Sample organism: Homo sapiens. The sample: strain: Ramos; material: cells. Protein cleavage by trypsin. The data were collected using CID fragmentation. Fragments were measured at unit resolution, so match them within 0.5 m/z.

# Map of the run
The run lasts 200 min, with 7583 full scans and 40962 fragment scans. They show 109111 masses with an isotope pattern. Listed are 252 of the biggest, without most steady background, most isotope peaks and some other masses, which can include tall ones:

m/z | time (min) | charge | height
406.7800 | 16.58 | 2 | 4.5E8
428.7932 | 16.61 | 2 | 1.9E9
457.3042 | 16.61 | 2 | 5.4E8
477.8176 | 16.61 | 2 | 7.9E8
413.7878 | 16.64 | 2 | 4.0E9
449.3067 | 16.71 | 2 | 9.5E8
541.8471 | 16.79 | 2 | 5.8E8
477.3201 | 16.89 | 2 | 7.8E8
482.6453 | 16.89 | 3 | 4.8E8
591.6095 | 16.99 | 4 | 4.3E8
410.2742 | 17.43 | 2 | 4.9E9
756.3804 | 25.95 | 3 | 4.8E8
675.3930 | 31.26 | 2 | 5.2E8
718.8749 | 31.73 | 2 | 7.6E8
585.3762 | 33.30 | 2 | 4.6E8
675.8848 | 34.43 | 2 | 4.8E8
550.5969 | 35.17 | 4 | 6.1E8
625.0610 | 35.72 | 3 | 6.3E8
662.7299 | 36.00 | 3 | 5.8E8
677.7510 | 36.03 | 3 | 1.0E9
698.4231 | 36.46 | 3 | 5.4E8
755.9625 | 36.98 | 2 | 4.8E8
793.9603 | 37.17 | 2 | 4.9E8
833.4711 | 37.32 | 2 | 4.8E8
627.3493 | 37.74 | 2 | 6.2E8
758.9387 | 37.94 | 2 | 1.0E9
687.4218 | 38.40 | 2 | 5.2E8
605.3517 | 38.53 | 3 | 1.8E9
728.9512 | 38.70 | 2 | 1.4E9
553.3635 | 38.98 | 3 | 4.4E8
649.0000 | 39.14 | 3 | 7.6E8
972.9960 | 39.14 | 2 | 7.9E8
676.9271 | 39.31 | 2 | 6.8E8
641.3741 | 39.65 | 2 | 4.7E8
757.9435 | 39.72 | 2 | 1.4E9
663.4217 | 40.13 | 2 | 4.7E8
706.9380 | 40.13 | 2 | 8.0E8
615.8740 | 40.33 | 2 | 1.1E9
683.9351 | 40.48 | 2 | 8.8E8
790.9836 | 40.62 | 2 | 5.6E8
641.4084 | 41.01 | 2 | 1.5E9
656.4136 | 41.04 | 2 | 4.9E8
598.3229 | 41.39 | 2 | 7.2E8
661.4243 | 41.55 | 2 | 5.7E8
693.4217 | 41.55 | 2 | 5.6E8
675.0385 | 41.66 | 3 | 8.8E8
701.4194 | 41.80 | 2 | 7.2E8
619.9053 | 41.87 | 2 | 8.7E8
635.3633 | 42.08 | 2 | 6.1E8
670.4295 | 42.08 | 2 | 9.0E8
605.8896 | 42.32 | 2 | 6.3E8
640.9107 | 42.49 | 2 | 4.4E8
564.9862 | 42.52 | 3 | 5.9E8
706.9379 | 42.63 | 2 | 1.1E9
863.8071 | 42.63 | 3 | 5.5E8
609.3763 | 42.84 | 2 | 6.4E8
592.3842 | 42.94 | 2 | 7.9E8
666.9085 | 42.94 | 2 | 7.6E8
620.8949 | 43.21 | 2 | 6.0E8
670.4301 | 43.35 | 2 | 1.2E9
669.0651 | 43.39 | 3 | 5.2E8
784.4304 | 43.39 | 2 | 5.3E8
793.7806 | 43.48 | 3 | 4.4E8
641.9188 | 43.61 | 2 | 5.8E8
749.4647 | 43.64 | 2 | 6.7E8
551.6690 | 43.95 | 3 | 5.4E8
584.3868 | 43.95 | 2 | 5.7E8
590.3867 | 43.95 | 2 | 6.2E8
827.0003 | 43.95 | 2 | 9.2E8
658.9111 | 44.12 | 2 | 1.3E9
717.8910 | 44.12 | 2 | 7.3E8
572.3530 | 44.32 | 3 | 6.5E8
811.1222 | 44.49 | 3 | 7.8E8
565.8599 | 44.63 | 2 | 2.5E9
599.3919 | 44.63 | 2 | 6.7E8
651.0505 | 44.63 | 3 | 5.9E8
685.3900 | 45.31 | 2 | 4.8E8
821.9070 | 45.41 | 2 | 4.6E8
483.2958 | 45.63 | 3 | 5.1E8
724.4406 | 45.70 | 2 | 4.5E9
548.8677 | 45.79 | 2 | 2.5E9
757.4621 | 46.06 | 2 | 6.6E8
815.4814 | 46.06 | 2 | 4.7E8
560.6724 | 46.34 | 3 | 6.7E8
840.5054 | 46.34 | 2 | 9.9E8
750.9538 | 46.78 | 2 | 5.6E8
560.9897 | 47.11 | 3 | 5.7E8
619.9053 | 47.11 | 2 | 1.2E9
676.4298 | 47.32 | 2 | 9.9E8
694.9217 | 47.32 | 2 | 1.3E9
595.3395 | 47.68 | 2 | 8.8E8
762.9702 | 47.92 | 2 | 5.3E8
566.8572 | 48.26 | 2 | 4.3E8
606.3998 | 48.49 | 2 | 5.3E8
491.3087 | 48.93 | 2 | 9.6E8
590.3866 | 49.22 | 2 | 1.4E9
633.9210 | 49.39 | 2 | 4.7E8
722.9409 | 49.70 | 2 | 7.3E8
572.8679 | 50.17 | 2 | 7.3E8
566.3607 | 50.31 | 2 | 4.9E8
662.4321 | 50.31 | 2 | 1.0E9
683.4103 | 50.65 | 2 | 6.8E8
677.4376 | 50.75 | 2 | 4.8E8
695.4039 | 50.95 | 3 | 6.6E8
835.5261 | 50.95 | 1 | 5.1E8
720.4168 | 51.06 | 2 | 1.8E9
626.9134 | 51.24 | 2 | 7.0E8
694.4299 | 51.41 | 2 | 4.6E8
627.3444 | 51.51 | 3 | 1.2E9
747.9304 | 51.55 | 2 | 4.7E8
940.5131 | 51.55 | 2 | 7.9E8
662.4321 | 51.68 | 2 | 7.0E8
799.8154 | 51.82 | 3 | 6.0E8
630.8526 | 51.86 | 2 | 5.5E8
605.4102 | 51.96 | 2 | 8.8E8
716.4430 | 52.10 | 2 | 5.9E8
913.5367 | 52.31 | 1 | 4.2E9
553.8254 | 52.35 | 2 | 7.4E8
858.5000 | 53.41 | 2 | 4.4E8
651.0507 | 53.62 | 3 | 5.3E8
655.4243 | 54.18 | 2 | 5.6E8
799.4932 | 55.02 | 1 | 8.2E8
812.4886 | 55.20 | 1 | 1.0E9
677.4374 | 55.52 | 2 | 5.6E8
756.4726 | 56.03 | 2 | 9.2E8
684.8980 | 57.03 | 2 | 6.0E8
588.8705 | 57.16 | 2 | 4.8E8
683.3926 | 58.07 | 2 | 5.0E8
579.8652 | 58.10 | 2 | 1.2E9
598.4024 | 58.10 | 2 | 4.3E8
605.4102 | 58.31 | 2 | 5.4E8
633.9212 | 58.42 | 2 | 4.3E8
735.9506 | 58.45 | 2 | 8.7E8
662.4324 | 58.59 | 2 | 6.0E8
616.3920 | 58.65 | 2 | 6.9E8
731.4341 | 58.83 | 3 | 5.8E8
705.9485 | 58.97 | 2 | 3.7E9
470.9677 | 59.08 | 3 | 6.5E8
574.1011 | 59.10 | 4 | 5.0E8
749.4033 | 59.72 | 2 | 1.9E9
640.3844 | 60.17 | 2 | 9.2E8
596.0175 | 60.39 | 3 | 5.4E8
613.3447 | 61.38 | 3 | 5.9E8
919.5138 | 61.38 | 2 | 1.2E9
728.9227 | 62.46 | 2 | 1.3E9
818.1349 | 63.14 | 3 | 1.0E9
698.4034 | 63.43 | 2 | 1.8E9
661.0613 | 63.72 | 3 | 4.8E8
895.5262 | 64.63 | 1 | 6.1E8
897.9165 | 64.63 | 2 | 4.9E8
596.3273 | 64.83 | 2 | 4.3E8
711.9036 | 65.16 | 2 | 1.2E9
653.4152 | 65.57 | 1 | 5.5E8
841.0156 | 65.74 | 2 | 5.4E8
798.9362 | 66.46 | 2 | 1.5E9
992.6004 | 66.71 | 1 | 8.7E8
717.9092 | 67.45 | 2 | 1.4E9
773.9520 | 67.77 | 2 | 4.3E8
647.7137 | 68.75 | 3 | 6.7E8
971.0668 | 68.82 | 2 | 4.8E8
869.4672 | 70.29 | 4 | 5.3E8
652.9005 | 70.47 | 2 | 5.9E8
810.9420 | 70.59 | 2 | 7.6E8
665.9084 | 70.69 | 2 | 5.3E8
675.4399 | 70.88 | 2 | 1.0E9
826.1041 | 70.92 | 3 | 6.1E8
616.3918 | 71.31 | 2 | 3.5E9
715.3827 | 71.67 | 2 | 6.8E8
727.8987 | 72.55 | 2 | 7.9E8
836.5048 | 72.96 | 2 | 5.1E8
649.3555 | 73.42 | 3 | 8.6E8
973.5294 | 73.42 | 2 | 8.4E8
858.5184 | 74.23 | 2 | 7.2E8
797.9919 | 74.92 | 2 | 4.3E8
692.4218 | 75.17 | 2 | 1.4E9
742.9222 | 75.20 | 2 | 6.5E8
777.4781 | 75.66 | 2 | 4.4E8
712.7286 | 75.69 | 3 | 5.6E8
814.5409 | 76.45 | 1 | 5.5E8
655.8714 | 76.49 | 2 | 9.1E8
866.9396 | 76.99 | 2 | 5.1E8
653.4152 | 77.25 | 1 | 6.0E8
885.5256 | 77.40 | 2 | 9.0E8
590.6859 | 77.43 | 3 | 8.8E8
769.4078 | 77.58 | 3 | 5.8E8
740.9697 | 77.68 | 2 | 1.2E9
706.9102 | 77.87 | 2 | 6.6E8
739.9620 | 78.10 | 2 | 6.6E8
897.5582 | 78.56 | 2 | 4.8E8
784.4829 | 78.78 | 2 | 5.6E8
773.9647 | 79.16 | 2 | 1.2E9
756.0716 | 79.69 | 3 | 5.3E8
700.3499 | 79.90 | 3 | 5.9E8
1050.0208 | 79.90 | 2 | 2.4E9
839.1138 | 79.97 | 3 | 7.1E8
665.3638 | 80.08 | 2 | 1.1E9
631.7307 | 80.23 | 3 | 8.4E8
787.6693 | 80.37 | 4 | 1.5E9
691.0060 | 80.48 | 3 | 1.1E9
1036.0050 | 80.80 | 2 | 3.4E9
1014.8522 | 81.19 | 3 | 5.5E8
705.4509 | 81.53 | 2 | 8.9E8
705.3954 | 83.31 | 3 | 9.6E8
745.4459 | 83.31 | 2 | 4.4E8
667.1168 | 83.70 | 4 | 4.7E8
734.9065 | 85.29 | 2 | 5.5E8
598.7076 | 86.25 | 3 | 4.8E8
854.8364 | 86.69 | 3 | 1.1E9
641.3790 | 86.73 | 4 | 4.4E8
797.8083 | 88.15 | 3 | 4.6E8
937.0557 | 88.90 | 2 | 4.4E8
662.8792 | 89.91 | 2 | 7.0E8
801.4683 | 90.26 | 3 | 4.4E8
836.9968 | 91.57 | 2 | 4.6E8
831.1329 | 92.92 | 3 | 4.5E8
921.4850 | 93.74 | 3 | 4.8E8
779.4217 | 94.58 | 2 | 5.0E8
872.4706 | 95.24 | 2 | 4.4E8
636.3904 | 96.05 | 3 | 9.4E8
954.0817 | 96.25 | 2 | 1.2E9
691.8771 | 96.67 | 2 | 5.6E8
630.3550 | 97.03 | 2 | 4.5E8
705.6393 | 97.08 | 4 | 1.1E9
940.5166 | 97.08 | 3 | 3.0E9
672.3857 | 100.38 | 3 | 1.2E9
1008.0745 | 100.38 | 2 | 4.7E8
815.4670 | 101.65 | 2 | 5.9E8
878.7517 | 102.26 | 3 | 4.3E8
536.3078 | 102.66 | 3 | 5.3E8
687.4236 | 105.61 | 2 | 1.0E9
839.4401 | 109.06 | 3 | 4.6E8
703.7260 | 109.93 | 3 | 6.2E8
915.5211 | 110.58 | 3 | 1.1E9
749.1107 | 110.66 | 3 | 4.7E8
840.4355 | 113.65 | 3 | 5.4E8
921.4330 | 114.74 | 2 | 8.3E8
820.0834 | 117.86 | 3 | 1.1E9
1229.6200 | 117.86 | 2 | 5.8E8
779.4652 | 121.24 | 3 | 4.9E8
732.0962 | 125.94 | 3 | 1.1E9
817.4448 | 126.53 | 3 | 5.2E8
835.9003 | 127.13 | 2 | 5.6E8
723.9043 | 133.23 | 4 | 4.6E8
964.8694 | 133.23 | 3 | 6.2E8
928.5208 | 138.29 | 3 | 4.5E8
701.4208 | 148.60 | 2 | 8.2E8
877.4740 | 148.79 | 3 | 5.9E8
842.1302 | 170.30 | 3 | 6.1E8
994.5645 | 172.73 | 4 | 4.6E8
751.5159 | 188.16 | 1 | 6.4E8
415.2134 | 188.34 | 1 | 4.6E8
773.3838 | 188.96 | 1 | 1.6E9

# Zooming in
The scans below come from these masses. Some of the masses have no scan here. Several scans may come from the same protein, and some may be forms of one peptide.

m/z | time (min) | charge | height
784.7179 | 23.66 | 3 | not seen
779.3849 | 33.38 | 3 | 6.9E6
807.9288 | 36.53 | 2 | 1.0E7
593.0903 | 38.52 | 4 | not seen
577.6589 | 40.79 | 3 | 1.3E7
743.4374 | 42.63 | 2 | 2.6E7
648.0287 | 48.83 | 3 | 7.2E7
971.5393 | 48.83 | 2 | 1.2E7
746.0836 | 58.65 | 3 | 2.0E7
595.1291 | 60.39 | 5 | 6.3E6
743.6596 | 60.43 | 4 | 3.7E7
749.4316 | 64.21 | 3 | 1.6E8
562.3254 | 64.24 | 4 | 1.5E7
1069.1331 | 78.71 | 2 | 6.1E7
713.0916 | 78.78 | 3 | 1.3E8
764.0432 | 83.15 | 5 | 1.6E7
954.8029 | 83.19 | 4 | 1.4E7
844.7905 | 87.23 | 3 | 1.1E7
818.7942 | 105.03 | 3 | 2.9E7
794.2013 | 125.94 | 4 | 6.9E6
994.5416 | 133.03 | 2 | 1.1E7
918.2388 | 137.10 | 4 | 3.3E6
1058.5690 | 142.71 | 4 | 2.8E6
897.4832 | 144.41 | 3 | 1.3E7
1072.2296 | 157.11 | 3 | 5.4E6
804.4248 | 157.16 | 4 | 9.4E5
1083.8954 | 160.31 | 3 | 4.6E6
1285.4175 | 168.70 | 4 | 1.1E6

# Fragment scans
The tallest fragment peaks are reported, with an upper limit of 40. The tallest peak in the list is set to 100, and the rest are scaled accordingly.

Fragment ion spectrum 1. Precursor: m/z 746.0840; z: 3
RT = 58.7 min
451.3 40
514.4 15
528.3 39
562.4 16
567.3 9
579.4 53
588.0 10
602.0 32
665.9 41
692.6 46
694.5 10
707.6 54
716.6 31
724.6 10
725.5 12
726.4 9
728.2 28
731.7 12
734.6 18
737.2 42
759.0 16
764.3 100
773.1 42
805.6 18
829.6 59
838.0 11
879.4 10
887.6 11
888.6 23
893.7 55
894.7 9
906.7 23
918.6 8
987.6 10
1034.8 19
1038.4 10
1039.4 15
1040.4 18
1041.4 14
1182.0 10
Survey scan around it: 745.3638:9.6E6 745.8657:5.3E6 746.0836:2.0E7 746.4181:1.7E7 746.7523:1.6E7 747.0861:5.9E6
Likeliest peptide: [+304.2071]-DNTEPGHFQTLLQK[+304.2071] [0.99]
Protein: TBC1 domain family member 2B (TBC1D2B, Q9UPU7)
Matched peaks: 451.3 y1 | 579.4 y2 | 692.6 y3 | 805.6 y4 | 906.7 y5 | 1034.8 y6 | 737.2 y10++ | 918.6 b6 | 528.3 b7++ | 602.0 b8++ | 665.9 b9++ | 716.6 b10++ | 773.1 b11++ | 829.6 b12++ | 893.7 b13++ | 888.6 y5-H2O | 728.2 y10-H2O++ | 707.6 b10-H2O++

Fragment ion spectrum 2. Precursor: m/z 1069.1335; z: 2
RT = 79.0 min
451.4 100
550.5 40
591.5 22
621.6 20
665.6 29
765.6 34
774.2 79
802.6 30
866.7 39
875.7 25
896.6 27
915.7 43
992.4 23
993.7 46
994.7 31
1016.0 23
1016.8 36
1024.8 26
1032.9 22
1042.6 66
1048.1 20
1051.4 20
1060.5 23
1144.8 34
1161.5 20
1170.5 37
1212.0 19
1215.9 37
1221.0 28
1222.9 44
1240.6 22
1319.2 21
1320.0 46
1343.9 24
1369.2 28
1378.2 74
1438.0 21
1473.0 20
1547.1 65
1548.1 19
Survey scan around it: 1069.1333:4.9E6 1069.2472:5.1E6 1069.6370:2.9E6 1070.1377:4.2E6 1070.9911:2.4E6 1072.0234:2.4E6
Likeliest peptide: [+304.2071]-LQQQLTQAQETLK[+304.2071] [0.99]
Protein: Transducin beta-like protein 2 (TBL2, Q9Y4P3)
Matched peaks: 451.4 y1 | 665.6 y3 | 993.7 y6 | 1222.9 y8 | 802.6 b4 | 915.7 b5 | 1016.8 b6 | 1144.8 b7 | 1215.9 b8 | 1343.9 b9 | 1473.0 b10 | 1060.5 precursor-H2O++ | 994.7 y6 iso1

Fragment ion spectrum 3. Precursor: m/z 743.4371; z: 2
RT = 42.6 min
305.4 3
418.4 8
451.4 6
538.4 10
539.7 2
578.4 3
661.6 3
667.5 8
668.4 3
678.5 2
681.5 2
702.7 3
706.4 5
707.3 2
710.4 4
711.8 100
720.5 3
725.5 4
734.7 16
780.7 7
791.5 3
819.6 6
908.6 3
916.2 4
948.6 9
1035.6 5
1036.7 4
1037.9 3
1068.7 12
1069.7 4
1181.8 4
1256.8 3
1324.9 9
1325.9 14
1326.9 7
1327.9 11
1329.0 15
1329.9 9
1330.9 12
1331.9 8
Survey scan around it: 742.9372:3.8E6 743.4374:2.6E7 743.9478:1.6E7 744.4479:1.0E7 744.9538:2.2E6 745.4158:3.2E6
Likeliest peptide: [+304.2071]-LC[+57.0215]QIESK[+304.2071] [0.99]
Protein: TBC1 domain family member 2B (TBC1D2B, Q9UPU7)
Matched peaks: 451.4 y1 | 538.4 y2 | 667.5 y3 | 780.7 y4 | 908.6 y5 | 1068.7 y6 | 418.4 b1 | 578.4 b2 | 706.4 b3 | 819.6 b4 | 948.6 b5 | 1035.6 b6 | 678.5 a3 | 791.5 a4 | 734.7 precursor-H2O++ | 668.4 y3 iso1 | 707.3 b3 iso1 | 1069.7 y6 iso1

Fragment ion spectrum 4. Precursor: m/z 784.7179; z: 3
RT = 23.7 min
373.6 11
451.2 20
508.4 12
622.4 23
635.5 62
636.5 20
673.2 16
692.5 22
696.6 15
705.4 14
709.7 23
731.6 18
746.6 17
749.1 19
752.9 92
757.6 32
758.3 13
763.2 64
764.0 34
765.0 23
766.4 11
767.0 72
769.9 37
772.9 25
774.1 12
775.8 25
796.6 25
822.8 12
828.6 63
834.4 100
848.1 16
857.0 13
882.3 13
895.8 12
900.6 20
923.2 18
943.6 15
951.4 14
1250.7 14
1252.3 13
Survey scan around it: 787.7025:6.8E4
Likeliest peptide: [+304.2071]-SHSGNISC[+57.0215]M[+15.9949]DFSSNGK[+304.2071] [0.99]
Protein: Transducin beta-like protein 2 (TBL2, Q9Y4P3)
Matched peaks: 508.4 y2 | 622.4 y3 | 709.7 y4 | 796.6 y5 | 943.6 y6 | 900.6 b6 | 705.4 b10++ | 822.8 b12++ | 923.2 b14++ | 951.4 b15++ | 692.5 y4-NH3 | 696.6 b10-H2O++ | 769.9 b11-H2O++ | 857.0 b13-H2O++ | 451.2 y1 or b6++

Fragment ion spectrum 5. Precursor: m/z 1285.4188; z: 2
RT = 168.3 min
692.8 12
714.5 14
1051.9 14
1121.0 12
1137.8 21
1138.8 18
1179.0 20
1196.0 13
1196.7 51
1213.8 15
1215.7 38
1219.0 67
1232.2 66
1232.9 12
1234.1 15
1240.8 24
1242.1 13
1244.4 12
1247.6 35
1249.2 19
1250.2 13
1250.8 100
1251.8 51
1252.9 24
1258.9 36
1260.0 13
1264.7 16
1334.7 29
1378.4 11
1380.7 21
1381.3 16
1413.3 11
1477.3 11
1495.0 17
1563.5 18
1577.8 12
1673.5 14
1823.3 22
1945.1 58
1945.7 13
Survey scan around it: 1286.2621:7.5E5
Likeliest peptide: unidentified

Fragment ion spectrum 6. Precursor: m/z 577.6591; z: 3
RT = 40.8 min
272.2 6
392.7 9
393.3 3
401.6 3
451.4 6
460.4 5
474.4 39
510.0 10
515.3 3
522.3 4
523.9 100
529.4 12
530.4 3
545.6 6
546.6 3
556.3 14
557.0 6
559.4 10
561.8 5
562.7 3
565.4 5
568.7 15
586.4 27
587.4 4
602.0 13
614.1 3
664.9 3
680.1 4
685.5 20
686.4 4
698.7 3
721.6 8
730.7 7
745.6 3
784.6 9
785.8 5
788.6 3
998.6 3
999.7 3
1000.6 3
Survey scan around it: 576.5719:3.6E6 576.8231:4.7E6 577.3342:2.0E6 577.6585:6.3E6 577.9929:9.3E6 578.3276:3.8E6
Likeliest peptide: [+304.2071]-HGGDLYVVGGSIPR [0.99]
Protein: Kelch repeat and BTB domain-containing protein 4 (KBTBD4, Q9NVX7)
Matched peaks: 272.2 y2 | 529.4 y5 | 586.4 y6 | 685.5 y7 | 556.3 b3 | 523.9 b7++ | 602.0 b9++ | 730.7 b12++ | 664.9 b11-H2O++ | 392.7 y8++ or b5++ | 474.4 y9++ or b6++ | 784.6 y8 or b5 | 530.4 y5 iso1 | 587.4 y6 iso1 | 686.4 y7 iso1

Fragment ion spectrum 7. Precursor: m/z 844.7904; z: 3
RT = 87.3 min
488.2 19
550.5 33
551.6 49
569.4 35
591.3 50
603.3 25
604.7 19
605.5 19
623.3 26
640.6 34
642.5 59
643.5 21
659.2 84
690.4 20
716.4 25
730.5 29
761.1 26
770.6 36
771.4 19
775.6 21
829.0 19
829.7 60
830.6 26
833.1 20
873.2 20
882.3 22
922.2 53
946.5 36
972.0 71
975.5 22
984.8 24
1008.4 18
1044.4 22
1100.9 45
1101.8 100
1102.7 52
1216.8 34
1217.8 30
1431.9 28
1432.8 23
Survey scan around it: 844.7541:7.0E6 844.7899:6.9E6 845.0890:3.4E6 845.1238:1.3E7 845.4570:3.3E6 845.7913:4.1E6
Likeliest peptide: [+304.2071]-ASPVAVGSSGAGADPSFQPVLSAR [0.90]
Protein: Transcription factor Gibbin (AHDC1, Q5TGY3)
Matched peaks: 642.5 y6 | 770.6 y7 | 1101.8 y10 | 551.6 y10++ | 1216.8 y11 | 730.5 b5 | 829.7 b6 | 623.3 b12++ | 659.2 b13++ | 1431.9 b14 | 716.4 b14++ | 882.3 b17++ | 1044.4 b20++ | 1100.9 b21++ | 873.2 b17-H2O++ | 643.5 y6 iso1 | 771.4 y7 iso1 | 830.6 b6 iso1 | 1102.7 y10 iso1 | 1217.8 y11 iso1 | 1432.8 b14 iso1

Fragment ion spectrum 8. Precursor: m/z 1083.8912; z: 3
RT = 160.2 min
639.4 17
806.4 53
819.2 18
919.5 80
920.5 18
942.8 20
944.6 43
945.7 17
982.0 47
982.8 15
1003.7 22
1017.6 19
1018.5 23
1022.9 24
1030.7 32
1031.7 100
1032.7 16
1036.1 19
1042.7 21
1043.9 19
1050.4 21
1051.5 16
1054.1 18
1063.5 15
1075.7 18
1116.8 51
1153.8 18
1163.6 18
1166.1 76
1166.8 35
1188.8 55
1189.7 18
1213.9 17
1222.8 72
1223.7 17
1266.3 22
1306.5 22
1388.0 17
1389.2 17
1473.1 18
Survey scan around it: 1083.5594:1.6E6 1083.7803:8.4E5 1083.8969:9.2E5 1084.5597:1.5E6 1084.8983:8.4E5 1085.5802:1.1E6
Likeliest peptide: [+304.2071]-HLEFLPDSFDAGSNQVLGVLSQDGIMR [0.90]
Protein: TBC1 domain family member 31 (TBC1D31, Q96DN5)
Matched peaks: 806.4 y7 | 919.5 y8 | 1018.5 y9 | 1075.7 y10 | 1188.8 y11 | 1153.8 y22++ | 944.6 b5 | 982.0 b15++ | 1031.7 b16++ | 1116.8 b18++ | 1166.1 b19++ | 1222.8 b20++ | 1266.3 b21++ | 1388.0 b23++ | 1473.1 b25++ | 1213.9 b20-H2O++ | 920.5 y8 iso1 | 945.7 b5 iso1 | 1189.7 y11 iso1

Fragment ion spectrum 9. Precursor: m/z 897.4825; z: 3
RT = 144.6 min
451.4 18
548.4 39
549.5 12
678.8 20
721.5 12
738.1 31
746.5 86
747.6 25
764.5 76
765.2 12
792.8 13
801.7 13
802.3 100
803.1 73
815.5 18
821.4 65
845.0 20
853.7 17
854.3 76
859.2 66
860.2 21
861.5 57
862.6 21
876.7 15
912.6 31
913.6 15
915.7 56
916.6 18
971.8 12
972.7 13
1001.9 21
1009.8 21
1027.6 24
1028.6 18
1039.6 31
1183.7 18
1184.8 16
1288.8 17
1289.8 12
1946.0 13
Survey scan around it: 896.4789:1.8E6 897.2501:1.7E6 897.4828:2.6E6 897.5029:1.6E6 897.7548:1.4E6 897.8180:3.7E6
Likeliest peptide: [+304.2071]-TVFYTNEEWELLDPTPK[+304.2071] [0.90]
Protein: TBC1 domain family member 2B (TBC1D2B, Q9UPU7)
Matched peaks: 451.4 y1 | 548.4 y2 | 746.5 y4 | 861.5 y5 | 815.5 b4 | 1288.8 b8 | 738.1 b9++ | 802.3 b10++ | 859.2 b11++ | 915.7 b12++ | 549.5 y2 iso1 | 747.6 y4 iso1 | 862.6 y5 iso1 | 1289.8 b8 iso1

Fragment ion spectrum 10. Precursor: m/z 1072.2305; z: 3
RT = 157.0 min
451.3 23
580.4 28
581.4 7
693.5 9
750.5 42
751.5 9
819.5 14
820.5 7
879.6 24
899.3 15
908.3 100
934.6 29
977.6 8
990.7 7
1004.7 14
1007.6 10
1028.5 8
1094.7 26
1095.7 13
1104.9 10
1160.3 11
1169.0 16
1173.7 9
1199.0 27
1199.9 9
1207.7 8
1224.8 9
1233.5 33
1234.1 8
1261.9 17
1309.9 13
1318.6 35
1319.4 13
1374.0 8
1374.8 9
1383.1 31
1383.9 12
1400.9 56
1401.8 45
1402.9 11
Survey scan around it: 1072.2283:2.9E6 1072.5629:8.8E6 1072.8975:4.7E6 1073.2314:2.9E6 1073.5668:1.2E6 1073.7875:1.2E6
Likeliest peptide: DGIEPGHIPGTVNIPFTDFLSQEGLEK[+304.2071] [0.90]
Protein: 3-mercaptopyruvate sulfurtransferase (MPST, P25325)
Matched peaks: 451.3 y1 | 580.4 y2 | 693.5 y3 | 750.5 y4 | 879.6 y5 | 1007.6 y6 | 1094.7 y7 | 1207.7 y8 | 908.3 y13++ | 1199.0 y19++ | 1400.9 y23++ | 977.6 y24+++ | 819.5 b8 | 1173.7 b12 | 1004.7 b19++ | 1104.9 b21++ | 1169.0 b22++ | 1233.5 b23++ | 1261.9 b24++ | 1318.6 b25++ | 1383.1 b26++ | 990.7 y6-NH3 | 581.4 y2 iso1 | 751.5 y4 iso1 | 820.5 b8 iso1 | 1095.7 y7 iso1

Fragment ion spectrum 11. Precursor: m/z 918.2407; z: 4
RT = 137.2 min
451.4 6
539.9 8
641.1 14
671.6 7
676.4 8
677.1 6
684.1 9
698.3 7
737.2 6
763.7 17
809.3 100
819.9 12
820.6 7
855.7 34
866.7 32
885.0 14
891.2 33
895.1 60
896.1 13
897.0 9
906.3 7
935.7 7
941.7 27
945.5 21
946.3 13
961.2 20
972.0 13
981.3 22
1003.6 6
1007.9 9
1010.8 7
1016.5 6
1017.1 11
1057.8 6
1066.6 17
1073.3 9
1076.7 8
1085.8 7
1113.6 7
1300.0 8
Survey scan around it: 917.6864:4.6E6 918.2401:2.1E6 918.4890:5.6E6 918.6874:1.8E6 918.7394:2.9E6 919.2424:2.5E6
Likeliest peptide: [+304.2071]-ALTEDTMSSGDLLAATGDPPAAPRPAFVIPEVR [0.90]
Protein: Regulator of G-protein signaling 3 (RGS3, P49796)
Matched peaks: 641.1 y11++ | 676.4 y12++ | 809.3 y15++ | 866.7 y16++ | 895.1 y17++ | 945.5 y18++ | 981.3 y19++ | 1016.5 y20++ | 1073.3 y21++ | 935.7 b6 | 1066.6 b7 | 819.9 b13++ | 855.7 b14++ | 891.2 b15++ | 941.7 b16++ | 972.0 y19-H2O++ | 961.2 b17-H2O++ | 1007.9 y20-H2O++ or y20-NH3++

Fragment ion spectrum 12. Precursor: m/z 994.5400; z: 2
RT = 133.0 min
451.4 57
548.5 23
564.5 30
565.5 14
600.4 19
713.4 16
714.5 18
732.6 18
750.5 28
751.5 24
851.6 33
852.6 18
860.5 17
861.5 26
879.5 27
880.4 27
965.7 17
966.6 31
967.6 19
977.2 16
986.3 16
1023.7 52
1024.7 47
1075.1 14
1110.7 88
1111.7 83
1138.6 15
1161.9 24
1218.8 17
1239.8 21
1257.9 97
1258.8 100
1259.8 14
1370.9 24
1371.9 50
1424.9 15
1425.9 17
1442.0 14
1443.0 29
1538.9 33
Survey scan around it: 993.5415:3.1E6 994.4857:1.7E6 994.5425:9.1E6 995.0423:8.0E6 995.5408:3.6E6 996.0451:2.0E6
Likeliest peptide: [+304.2071]-VC[+57.0215]WC[+57.0215]LSENIAK[+304.2071] [0.95]
Protein: Regulator of G-protein signaling 3 (RGS3, P49796)
Matched peaks: 451.4 y1 | 965.7 y6 | 1424.9 y9 | 564.5 b2 | 750.5 b3 | 1023.7 b5 | 1110.7 b6 | 1239.8 b7 | 732.6 b3-H2O | 565.5 b2 iso1

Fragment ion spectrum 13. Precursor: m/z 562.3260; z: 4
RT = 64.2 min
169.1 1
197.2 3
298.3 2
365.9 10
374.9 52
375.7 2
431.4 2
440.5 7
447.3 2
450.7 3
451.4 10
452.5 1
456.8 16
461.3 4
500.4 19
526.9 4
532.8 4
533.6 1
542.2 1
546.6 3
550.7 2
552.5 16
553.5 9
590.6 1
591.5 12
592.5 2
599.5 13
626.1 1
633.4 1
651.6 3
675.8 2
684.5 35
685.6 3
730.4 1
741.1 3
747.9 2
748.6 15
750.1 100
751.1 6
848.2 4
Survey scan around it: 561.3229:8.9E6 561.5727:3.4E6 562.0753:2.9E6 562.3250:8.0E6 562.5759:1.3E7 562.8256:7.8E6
Likeliest peptide: [+304.2071]-AEDK[+304.2071]EWMPVTK[+304.2071] [0.99]
Protein: Small ribosomal subunit protein uS5 (RPS2, P15880)
Matched peaks: 451.4 y1 | 552.5 y2 | 651.6 y3 | 748.6 y4 | 374.9 y4++ | 440.5 y5++ | 526.9 b4++ | 591.5 b5++ | 684.5 b6++ | 750.1 b7++ | 848.2 b9++ | 741.1 b7-H2O++ | 452.5 y1 iso1

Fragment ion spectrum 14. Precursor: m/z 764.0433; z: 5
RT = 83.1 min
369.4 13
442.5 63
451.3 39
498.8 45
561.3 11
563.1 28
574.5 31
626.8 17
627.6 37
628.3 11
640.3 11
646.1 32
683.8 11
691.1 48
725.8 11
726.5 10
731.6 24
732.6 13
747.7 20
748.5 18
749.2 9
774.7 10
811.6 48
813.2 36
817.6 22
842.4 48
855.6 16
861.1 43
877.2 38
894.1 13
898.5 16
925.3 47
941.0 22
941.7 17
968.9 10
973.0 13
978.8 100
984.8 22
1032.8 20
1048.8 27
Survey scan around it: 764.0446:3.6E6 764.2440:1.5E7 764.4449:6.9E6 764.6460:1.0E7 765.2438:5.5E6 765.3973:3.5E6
Likeliest peptide: [+304.2071]-K[+304.2071]PASEMQLQVQSQQEELEQLK[+304.2071]K[+304.2071] [0.99]
Protein: TBC1 domain family member 2B (TBC1D2B, Q9UPU7)
Matched peaks: 451.3 y1 | 442.5 y2++ | 498.8 y3++ | 563.1 y4++ | 877.2 y9++ | 984.8 y11++ | 1048.8 y12++ | 369.4 b1++ | 561.3 b5++ | 626.8 b6++ | 691.1 b7++ | 747.7 b8++ | 811.6 b9++ | 861.1 b10++ | 925.3 b11++ | 968.9 b12++ | 1032.8 b13++ | 817.6 b2-NH3 | 813.2 y8++ or y15+++

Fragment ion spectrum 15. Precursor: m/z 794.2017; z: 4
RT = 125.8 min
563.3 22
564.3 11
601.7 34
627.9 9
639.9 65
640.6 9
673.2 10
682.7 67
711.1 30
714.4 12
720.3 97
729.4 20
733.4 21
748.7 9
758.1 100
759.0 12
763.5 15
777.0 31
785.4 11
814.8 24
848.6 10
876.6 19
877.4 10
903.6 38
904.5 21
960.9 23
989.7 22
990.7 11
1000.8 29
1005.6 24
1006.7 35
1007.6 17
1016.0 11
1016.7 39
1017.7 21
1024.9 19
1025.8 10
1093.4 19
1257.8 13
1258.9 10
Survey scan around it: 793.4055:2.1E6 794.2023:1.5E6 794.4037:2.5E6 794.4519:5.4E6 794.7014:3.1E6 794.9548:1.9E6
Likeliest peptide: [+304.2071]-DTLELLHQK[+304.2071]DDQILGLTSQLER [0.99]
Protein: TBC1 domain family member 2B (TBC1D2B, Q9UPU7)
Matched peaks: 733.4 y6 | 903.6 y8 | 1016.7 y9 | 1257.8 y11 | 960.9 y14++ | 1024.9 y15++ | 1093.4 y16++ | 729.4 y16+++ | 763.5 b4 | 876.6 b5 | 989.7 b6 | 627.9 b8++ | 639.9 b11+++ | 682.7 b12+++ | 720.3 b13+++ | 758.1 b14+++ | 777.0 b15+++ | 848.6 a5 or b17+++ | 877.4 b5 iso1 | 904.5 y8 iso1 | 990.7 b6 iso1 | 1017.7 y9 iso1 | 1258.9 y11 iso1

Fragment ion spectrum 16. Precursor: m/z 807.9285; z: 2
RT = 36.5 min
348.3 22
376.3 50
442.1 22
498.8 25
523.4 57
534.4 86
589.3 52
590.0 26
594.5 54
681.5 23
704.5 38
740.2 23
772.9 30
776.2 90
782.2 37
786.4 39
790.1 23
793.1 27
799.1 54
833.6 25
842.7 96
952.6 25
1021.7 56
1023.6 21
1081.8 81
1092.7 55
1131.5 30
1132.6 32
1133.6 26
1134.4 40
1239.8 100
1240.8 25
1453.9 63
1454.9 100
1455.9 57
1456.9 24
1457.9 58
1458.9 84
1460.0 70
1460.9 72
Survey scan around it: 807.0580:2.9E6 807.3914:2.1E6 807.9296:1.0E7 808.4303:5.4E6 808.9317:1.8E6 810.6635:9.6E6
Likeliest peptide: [+304.2071]-AFASTGLESGASGR [0.99]
Protein: Transcription factor Gibbin (AHDC1, Q5TGY3)
Matched peaks: 534.4 y6 | 833.6 y9 | 1021.7 y11 | 1092.7 y12 | 1239.8 y13 | 376.3 b1 | 523.4 b2 | 594.5 b3 | 681.5 b4 | 952.6 b7 | 1081.8 b8 | 348.3 a1 | 799.1 precursor-H2O++ | 1240.8 y13 iso1

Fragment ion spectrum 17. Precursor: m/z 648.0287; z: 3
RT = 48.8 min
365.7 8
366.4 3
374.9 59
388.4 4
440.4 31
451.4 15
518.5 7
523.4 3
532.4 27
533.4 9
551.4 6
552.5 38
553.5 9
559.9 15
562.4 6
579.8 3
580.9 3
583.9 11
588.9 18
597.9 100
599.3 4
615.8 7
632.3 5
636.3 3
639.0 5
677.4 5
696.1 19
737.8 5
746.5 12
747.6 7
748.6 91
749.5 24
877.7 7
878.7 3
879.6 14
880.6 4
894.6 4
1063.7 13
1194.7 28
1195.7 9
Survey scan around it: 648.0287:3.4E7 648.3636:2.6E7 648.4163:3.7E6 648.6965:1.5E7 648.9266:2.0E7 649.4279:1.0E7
Compared with scan 13, this peptide measures about 304.21 Da lighter. Shared peaks include scan 13's y1, y2, y4 and y5++. Moved by the same mass, divided by the ion's charge: scan 13's b6++ to 532.4, b9++ to 696.1.
Likeliest peptide: AEDK[+304.2071]EWMPVTK[+304.2071] [0.99]
Protein: Small ribosomal subunit protein uS5 (RPS2, P15880)
Matched peaks: 451.4 y1 | 552.5 y2 | 748.6 y4 | 879.6 y5 | 440.4 y5++ | 877.7 b5 | 1063.7 b6 | 532.4 b6++ | 696.1 b9++ | 746.5 b10++ | 523.4 b6-H2O++ | 374.9 b4++ or y4++ | 588.9 b7-H2O++ or y7-H2O++ | 597.9 y7++ or b7++ | 1194.7 b7 or y7 | 553.5 y2 iso1 | 749.5 y4 iso1 | 878.7 b5 iso1 | 880.6 y5 iso1

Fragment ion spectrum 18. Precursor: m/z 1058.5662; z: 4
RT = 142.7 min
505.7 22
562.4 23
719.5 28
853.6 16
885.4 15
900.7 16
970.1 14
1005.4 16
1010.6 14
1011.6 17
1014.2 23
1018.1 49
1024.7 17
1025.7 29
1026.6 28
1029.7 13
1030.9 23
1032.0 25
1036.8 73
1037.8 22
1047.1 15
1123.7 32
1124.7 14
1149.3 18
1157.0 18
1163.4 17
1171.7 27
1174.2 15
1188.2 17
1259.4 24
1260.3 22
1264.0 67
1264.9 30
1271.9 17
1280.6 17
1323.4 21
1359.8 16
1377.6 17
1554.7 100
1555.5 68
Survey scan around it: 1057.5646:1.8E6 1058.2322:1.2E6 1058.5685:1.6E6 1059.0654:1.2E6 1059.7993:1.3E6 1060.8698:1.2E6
Likeliest peptide: [+304.2071]-DGIEPGHIPGTVN[+0.9840]IPFTDFLSQEGLEK[+304.2071]SPEEIR [0.20]; or [+304.2071]-DGIEPGHIPGTVNIPFTDFLSQ[+0.9840]EGLEK[+304.2071]SPEEIR [0.10]; or [+304.2071]-DGIEPGHIPGTVNIPFTDFLSQEGLEK[+304.2071]SPEEIR at M+1 [0.05]
Protein: 3-mercaptopyruvate sulfurtransferase (MPST, P25325), if the peptide is right
Matched peaks, assuming the first: 1264.0 y19++ | 1554.7 y25++ | 1036.8 y25+++ | 1171.7 y29+++ | 719.5 b4 | 1010.6 b7 | 505.7 b7++ | 1123.7 b8 | 853.6 b14++ | 1157.0 b19++ | 562.4 a3 or b8++ | 1377.6 y21++ or b23-NH3++ | 1124.7 b8 iso1

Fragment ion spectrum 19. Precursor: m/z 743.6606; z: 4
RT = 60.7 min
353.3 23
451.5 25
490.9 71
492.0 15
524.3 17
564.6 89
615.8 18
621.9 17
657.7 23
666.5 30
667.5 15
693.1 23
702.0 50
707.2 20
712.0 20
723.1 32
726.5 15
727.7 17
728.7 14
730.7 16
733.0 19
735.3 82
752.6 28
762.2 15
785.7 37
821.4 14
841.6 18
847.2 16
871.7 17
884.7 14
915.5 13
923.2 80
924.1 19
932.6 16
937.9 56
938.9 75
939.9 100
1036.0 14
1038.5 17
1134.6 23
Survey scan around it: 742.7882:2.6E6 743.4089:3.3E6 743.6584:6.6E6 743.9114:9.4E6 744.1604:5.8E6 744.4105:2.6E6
Likeliest peptide: [+304.2071]-REDGGYTFTATPEDFPK[+304.2071]K[+304.2071] [0.99]
Protein: Transducin beta-like protein 2 (TBL2, Q9Y4P3)
Matched peaks: 451.5 y1 | 490.9 y3++ | 564.6 y4++ | 621.9 y5++ | 785.7 y8++ | 821.4 y9++ | 871.7 y10++ | 1134.6 y15++ | 353.3 b3++ | 762.2 b4 | 615.8 b8++ | 666.5 b9++ | 702.0 b10++ | 752.6 b11++ | 923.2 b14++ | 1036.0 b16-H2O++

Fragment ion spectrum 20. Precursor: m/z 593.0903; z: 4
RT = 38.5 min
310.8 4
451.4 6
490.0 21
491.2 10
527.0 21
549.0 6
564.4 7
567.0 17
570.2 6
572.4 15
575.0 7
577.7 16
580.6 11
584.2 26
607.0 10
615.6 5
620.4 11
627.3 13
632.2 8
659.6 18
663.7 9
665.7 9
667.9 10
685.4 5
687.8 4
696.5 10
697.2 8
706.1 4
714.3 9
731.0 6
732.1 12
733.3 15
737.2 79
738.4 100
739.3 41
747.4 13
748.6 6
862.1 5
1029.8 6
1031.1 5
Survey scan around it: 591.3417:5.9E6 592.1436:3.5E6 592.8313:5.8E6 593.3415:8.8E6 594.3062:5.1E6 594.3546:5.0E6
Likeliest peptide: [+304.2071]-ADK[+304.2071]EPLEMARPPGPPR [0.99]
Protein: Transcription factor Gibbin (AHDC1, Q5TGY3)
Matched peaks: 620.4 y6 | 310.8 y6++ | 490.0 y9++ | 659.6 y12++ | 627.3 y14+++ | 665.7 y15+++ | 527.0 b4++ | 632.2 b6++ | 696.5 b7++ | 584.2 b10+++ | 667.9 b13+++

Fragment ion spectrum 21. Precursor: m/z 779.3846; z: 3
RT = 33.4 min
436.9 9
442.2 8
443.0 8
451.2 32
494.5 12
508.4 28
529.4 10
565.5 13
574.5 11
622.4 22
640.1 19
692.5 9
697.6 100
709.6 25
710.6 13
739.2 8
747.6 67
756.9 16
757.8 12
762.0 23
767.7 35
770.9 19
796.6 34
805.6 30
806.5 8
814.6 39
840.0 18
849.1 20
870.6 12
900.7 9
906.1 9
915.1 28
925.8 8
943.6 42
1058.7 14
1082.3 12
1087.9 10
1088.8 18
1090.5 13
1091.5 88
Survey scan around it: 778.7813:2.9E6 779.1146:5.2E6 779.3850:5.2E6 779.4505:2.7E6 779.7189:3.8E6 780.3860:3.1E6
Relative to scan 4, the neutral mass is about 16.00 Da lighter. The peaks in common include scan 4's b6, y2, y3, y4, y5 and y6. Shifted by that mass, divided by the ion's charge: scan 4's b10++ to 697.6, b12++ to 814.6, b14++ to 915.1.
Likeliest peptide: [+304.2071]-SHSGNISC[+57.0215]MDFSSNGK[+304.2071] [0.99]
Protein: Transducin beta-like protein 2 (TBL2, Q9Y4P3)
Matched peaks: 508.4 y2 | 622.4 y3 | 709.6 y4 | 796.6 y5 | 943.6 y6 | 1058.7 y7 | 529.4 b2 | 900.7 b6 | 494.5 b7++ | 574.5 b8++ | 640.1 b9++ | 697.6 b10++ | 770.9 b11++ | 814.6 b12++ | 915.1 b14++ | 692.5 y4-NH3 | 925.8 y6-H2O | 565.5 b8-H2O++ | 762.0 b11-H2O++ | 805.6 b12-H2O++ | 849.1 b13-H2O++ | 906.1 b14-H2O++ | 451.2 y1 or b6++ | 710.6 y4 iso1

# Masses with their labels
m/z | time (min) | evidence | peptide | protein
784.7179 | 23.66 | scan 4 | [+304.2071]-SHSGNISC[+57.0215]M[+15.9949]DFSSNGK[+304.2071] | TBL2
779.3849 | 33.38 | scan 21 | [+304.2071]-SHSGNISC[+57.0215]MDFSSNGK[+304.2071] | TBL2
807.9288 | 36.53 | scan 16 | [+304.2071]-AFASTGLESGASGR | AHDC1
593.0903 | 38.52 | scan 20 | [+304.2071]-ADK[+304.2071]EPLEMARPPGPPR | AHDC1
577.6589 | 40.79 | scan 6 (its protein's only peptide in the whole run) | [+304.2071]-HGGDLYVVGGSIPR | KBTBD4 (rests on one peptide)
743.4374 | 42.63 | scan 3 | [+304.2071]-LC[+57.0215]QIESK[+304.2071] | TBC1D2B
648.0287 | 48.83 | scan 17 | AEDK[+304.2071]EWMPVTK[+304.2071] | RPS2
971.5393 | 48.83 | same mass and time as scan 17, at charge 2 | AEDK[+304.2071]EWMPVTK[+304.2071] | RPS2
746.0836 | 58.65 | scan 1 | [+304.2071]-DNTEPGHFQTLLQK[+304.2071] | TBC1D2B
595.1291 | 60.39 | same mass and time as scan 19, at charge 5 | [+304.2071]-REDGGYTFTATPEDFPK[+304.2071]K[+304.2071] | TBL2
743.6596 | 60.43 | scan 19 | [+304.2071]-REDGGYTFTATPEDFPK[+304.2071]K[+304.2071] | TBL2
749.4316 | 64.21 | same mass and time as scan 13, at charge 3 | [+304.2071]-AEDK[+304.2071]EWMPVTK[+304.2071] | RPS2
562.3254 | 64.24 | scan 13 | [+304.2071]-AEDK[+304.2071]EWMPVTK[+304.2071] | RPS2
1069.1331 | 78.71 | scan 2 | [+304.2071]-LQQQLTQAQETLK[+304.2071] | TBL2
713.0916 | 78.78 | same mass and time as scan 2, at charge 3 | [+304.2071]-LQQQLTQAQETLK[+304.2071] | TBL2
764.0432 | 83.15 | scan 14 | [+304.2071]-K[+304.2071]PASEMQLQVQSQQEELEQLK[+304.2071]K[+304.2071] | TBC1D2B
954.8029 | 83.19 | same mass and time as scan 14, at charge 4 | [+304.2071]-K[+304.2071]PASEMQLQVQSQQEELEQLK[+304.2071]K[+304.2071] | TBC1D2B
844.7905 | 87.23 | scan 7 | [+304.2071]-ASPVAVGSSGAGADPSFQPVLSAR | AHDC1
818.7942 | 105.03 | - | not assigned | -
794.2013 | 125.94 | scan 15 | [+304.2071]-DTLELLHQK[+304.2071]DDQILGLTSQLER | TBC1D2B
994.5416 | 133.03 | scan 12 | [+304.2071]-VC[+57.0215]WC[+57.0215]LSENIAK[+304.2071] | RGS3
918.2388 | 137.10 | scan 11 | [+304.2071]-ALTEDTMSSGDLLAATGDPPAAPRPAFVIPEVR | RGS3
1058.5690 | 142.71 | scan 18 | [+304.2071]-DGIEPGHIPGTVN[+0.9840]IPFTDFLSQEGLEK[+304.2071]SPEEIR (only a guess) | MPST, if the peptide is right
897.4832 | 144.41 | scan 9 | [+304.2071]-TVFYTNEEWELLDPTPK[+304.2071] | TBC1D2B
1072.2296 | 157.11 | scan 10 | DGIEPGHIPGTVNIPFTDFLSQEGLEK[+304.2071] | MPST
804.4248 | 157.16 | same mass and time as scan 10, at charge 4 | DGIEPGHIPGTVNIPFTDFLSQEGLEK[+304.2071] | MPST
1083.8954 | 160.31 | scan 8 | [+304.2071]-HLEFLPDSFDAGSNQVLGVLSQDGIMR | TBC1D31
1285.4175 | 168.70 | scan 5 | not assigned | -

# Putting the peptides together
- Scans 1, 3, 9, 14 and 15: 5 peptides of TBC1 domain family member 2B (TBC1D2B, Q9UPU7). These scans cover residues 246-262, 335-356, 393-414, 535-541 and 685-698 of its 963 residues.
- Scans 2, 4, 19 and 21: 3 peptides of Transducin beta-like protein 2 (TBL2, Q9Y4P3). These scans cover residues 88-103, 169-186 and 428-440 of its 447 residues.
- Scans 7, 16 and 20: 3 peptides of Transcription factor Gibbin (AHDC1, Q5TGY3). These scans cover residues 800-813, 895-918 and 1514-1529 of its 1603 residues.
- Scans 11 and 12: 2 peptides of Regulator of G-protein signaling 3 (RGS3, P49796). These scans cover residues 657-667 and 828-860 of its 1198 residues.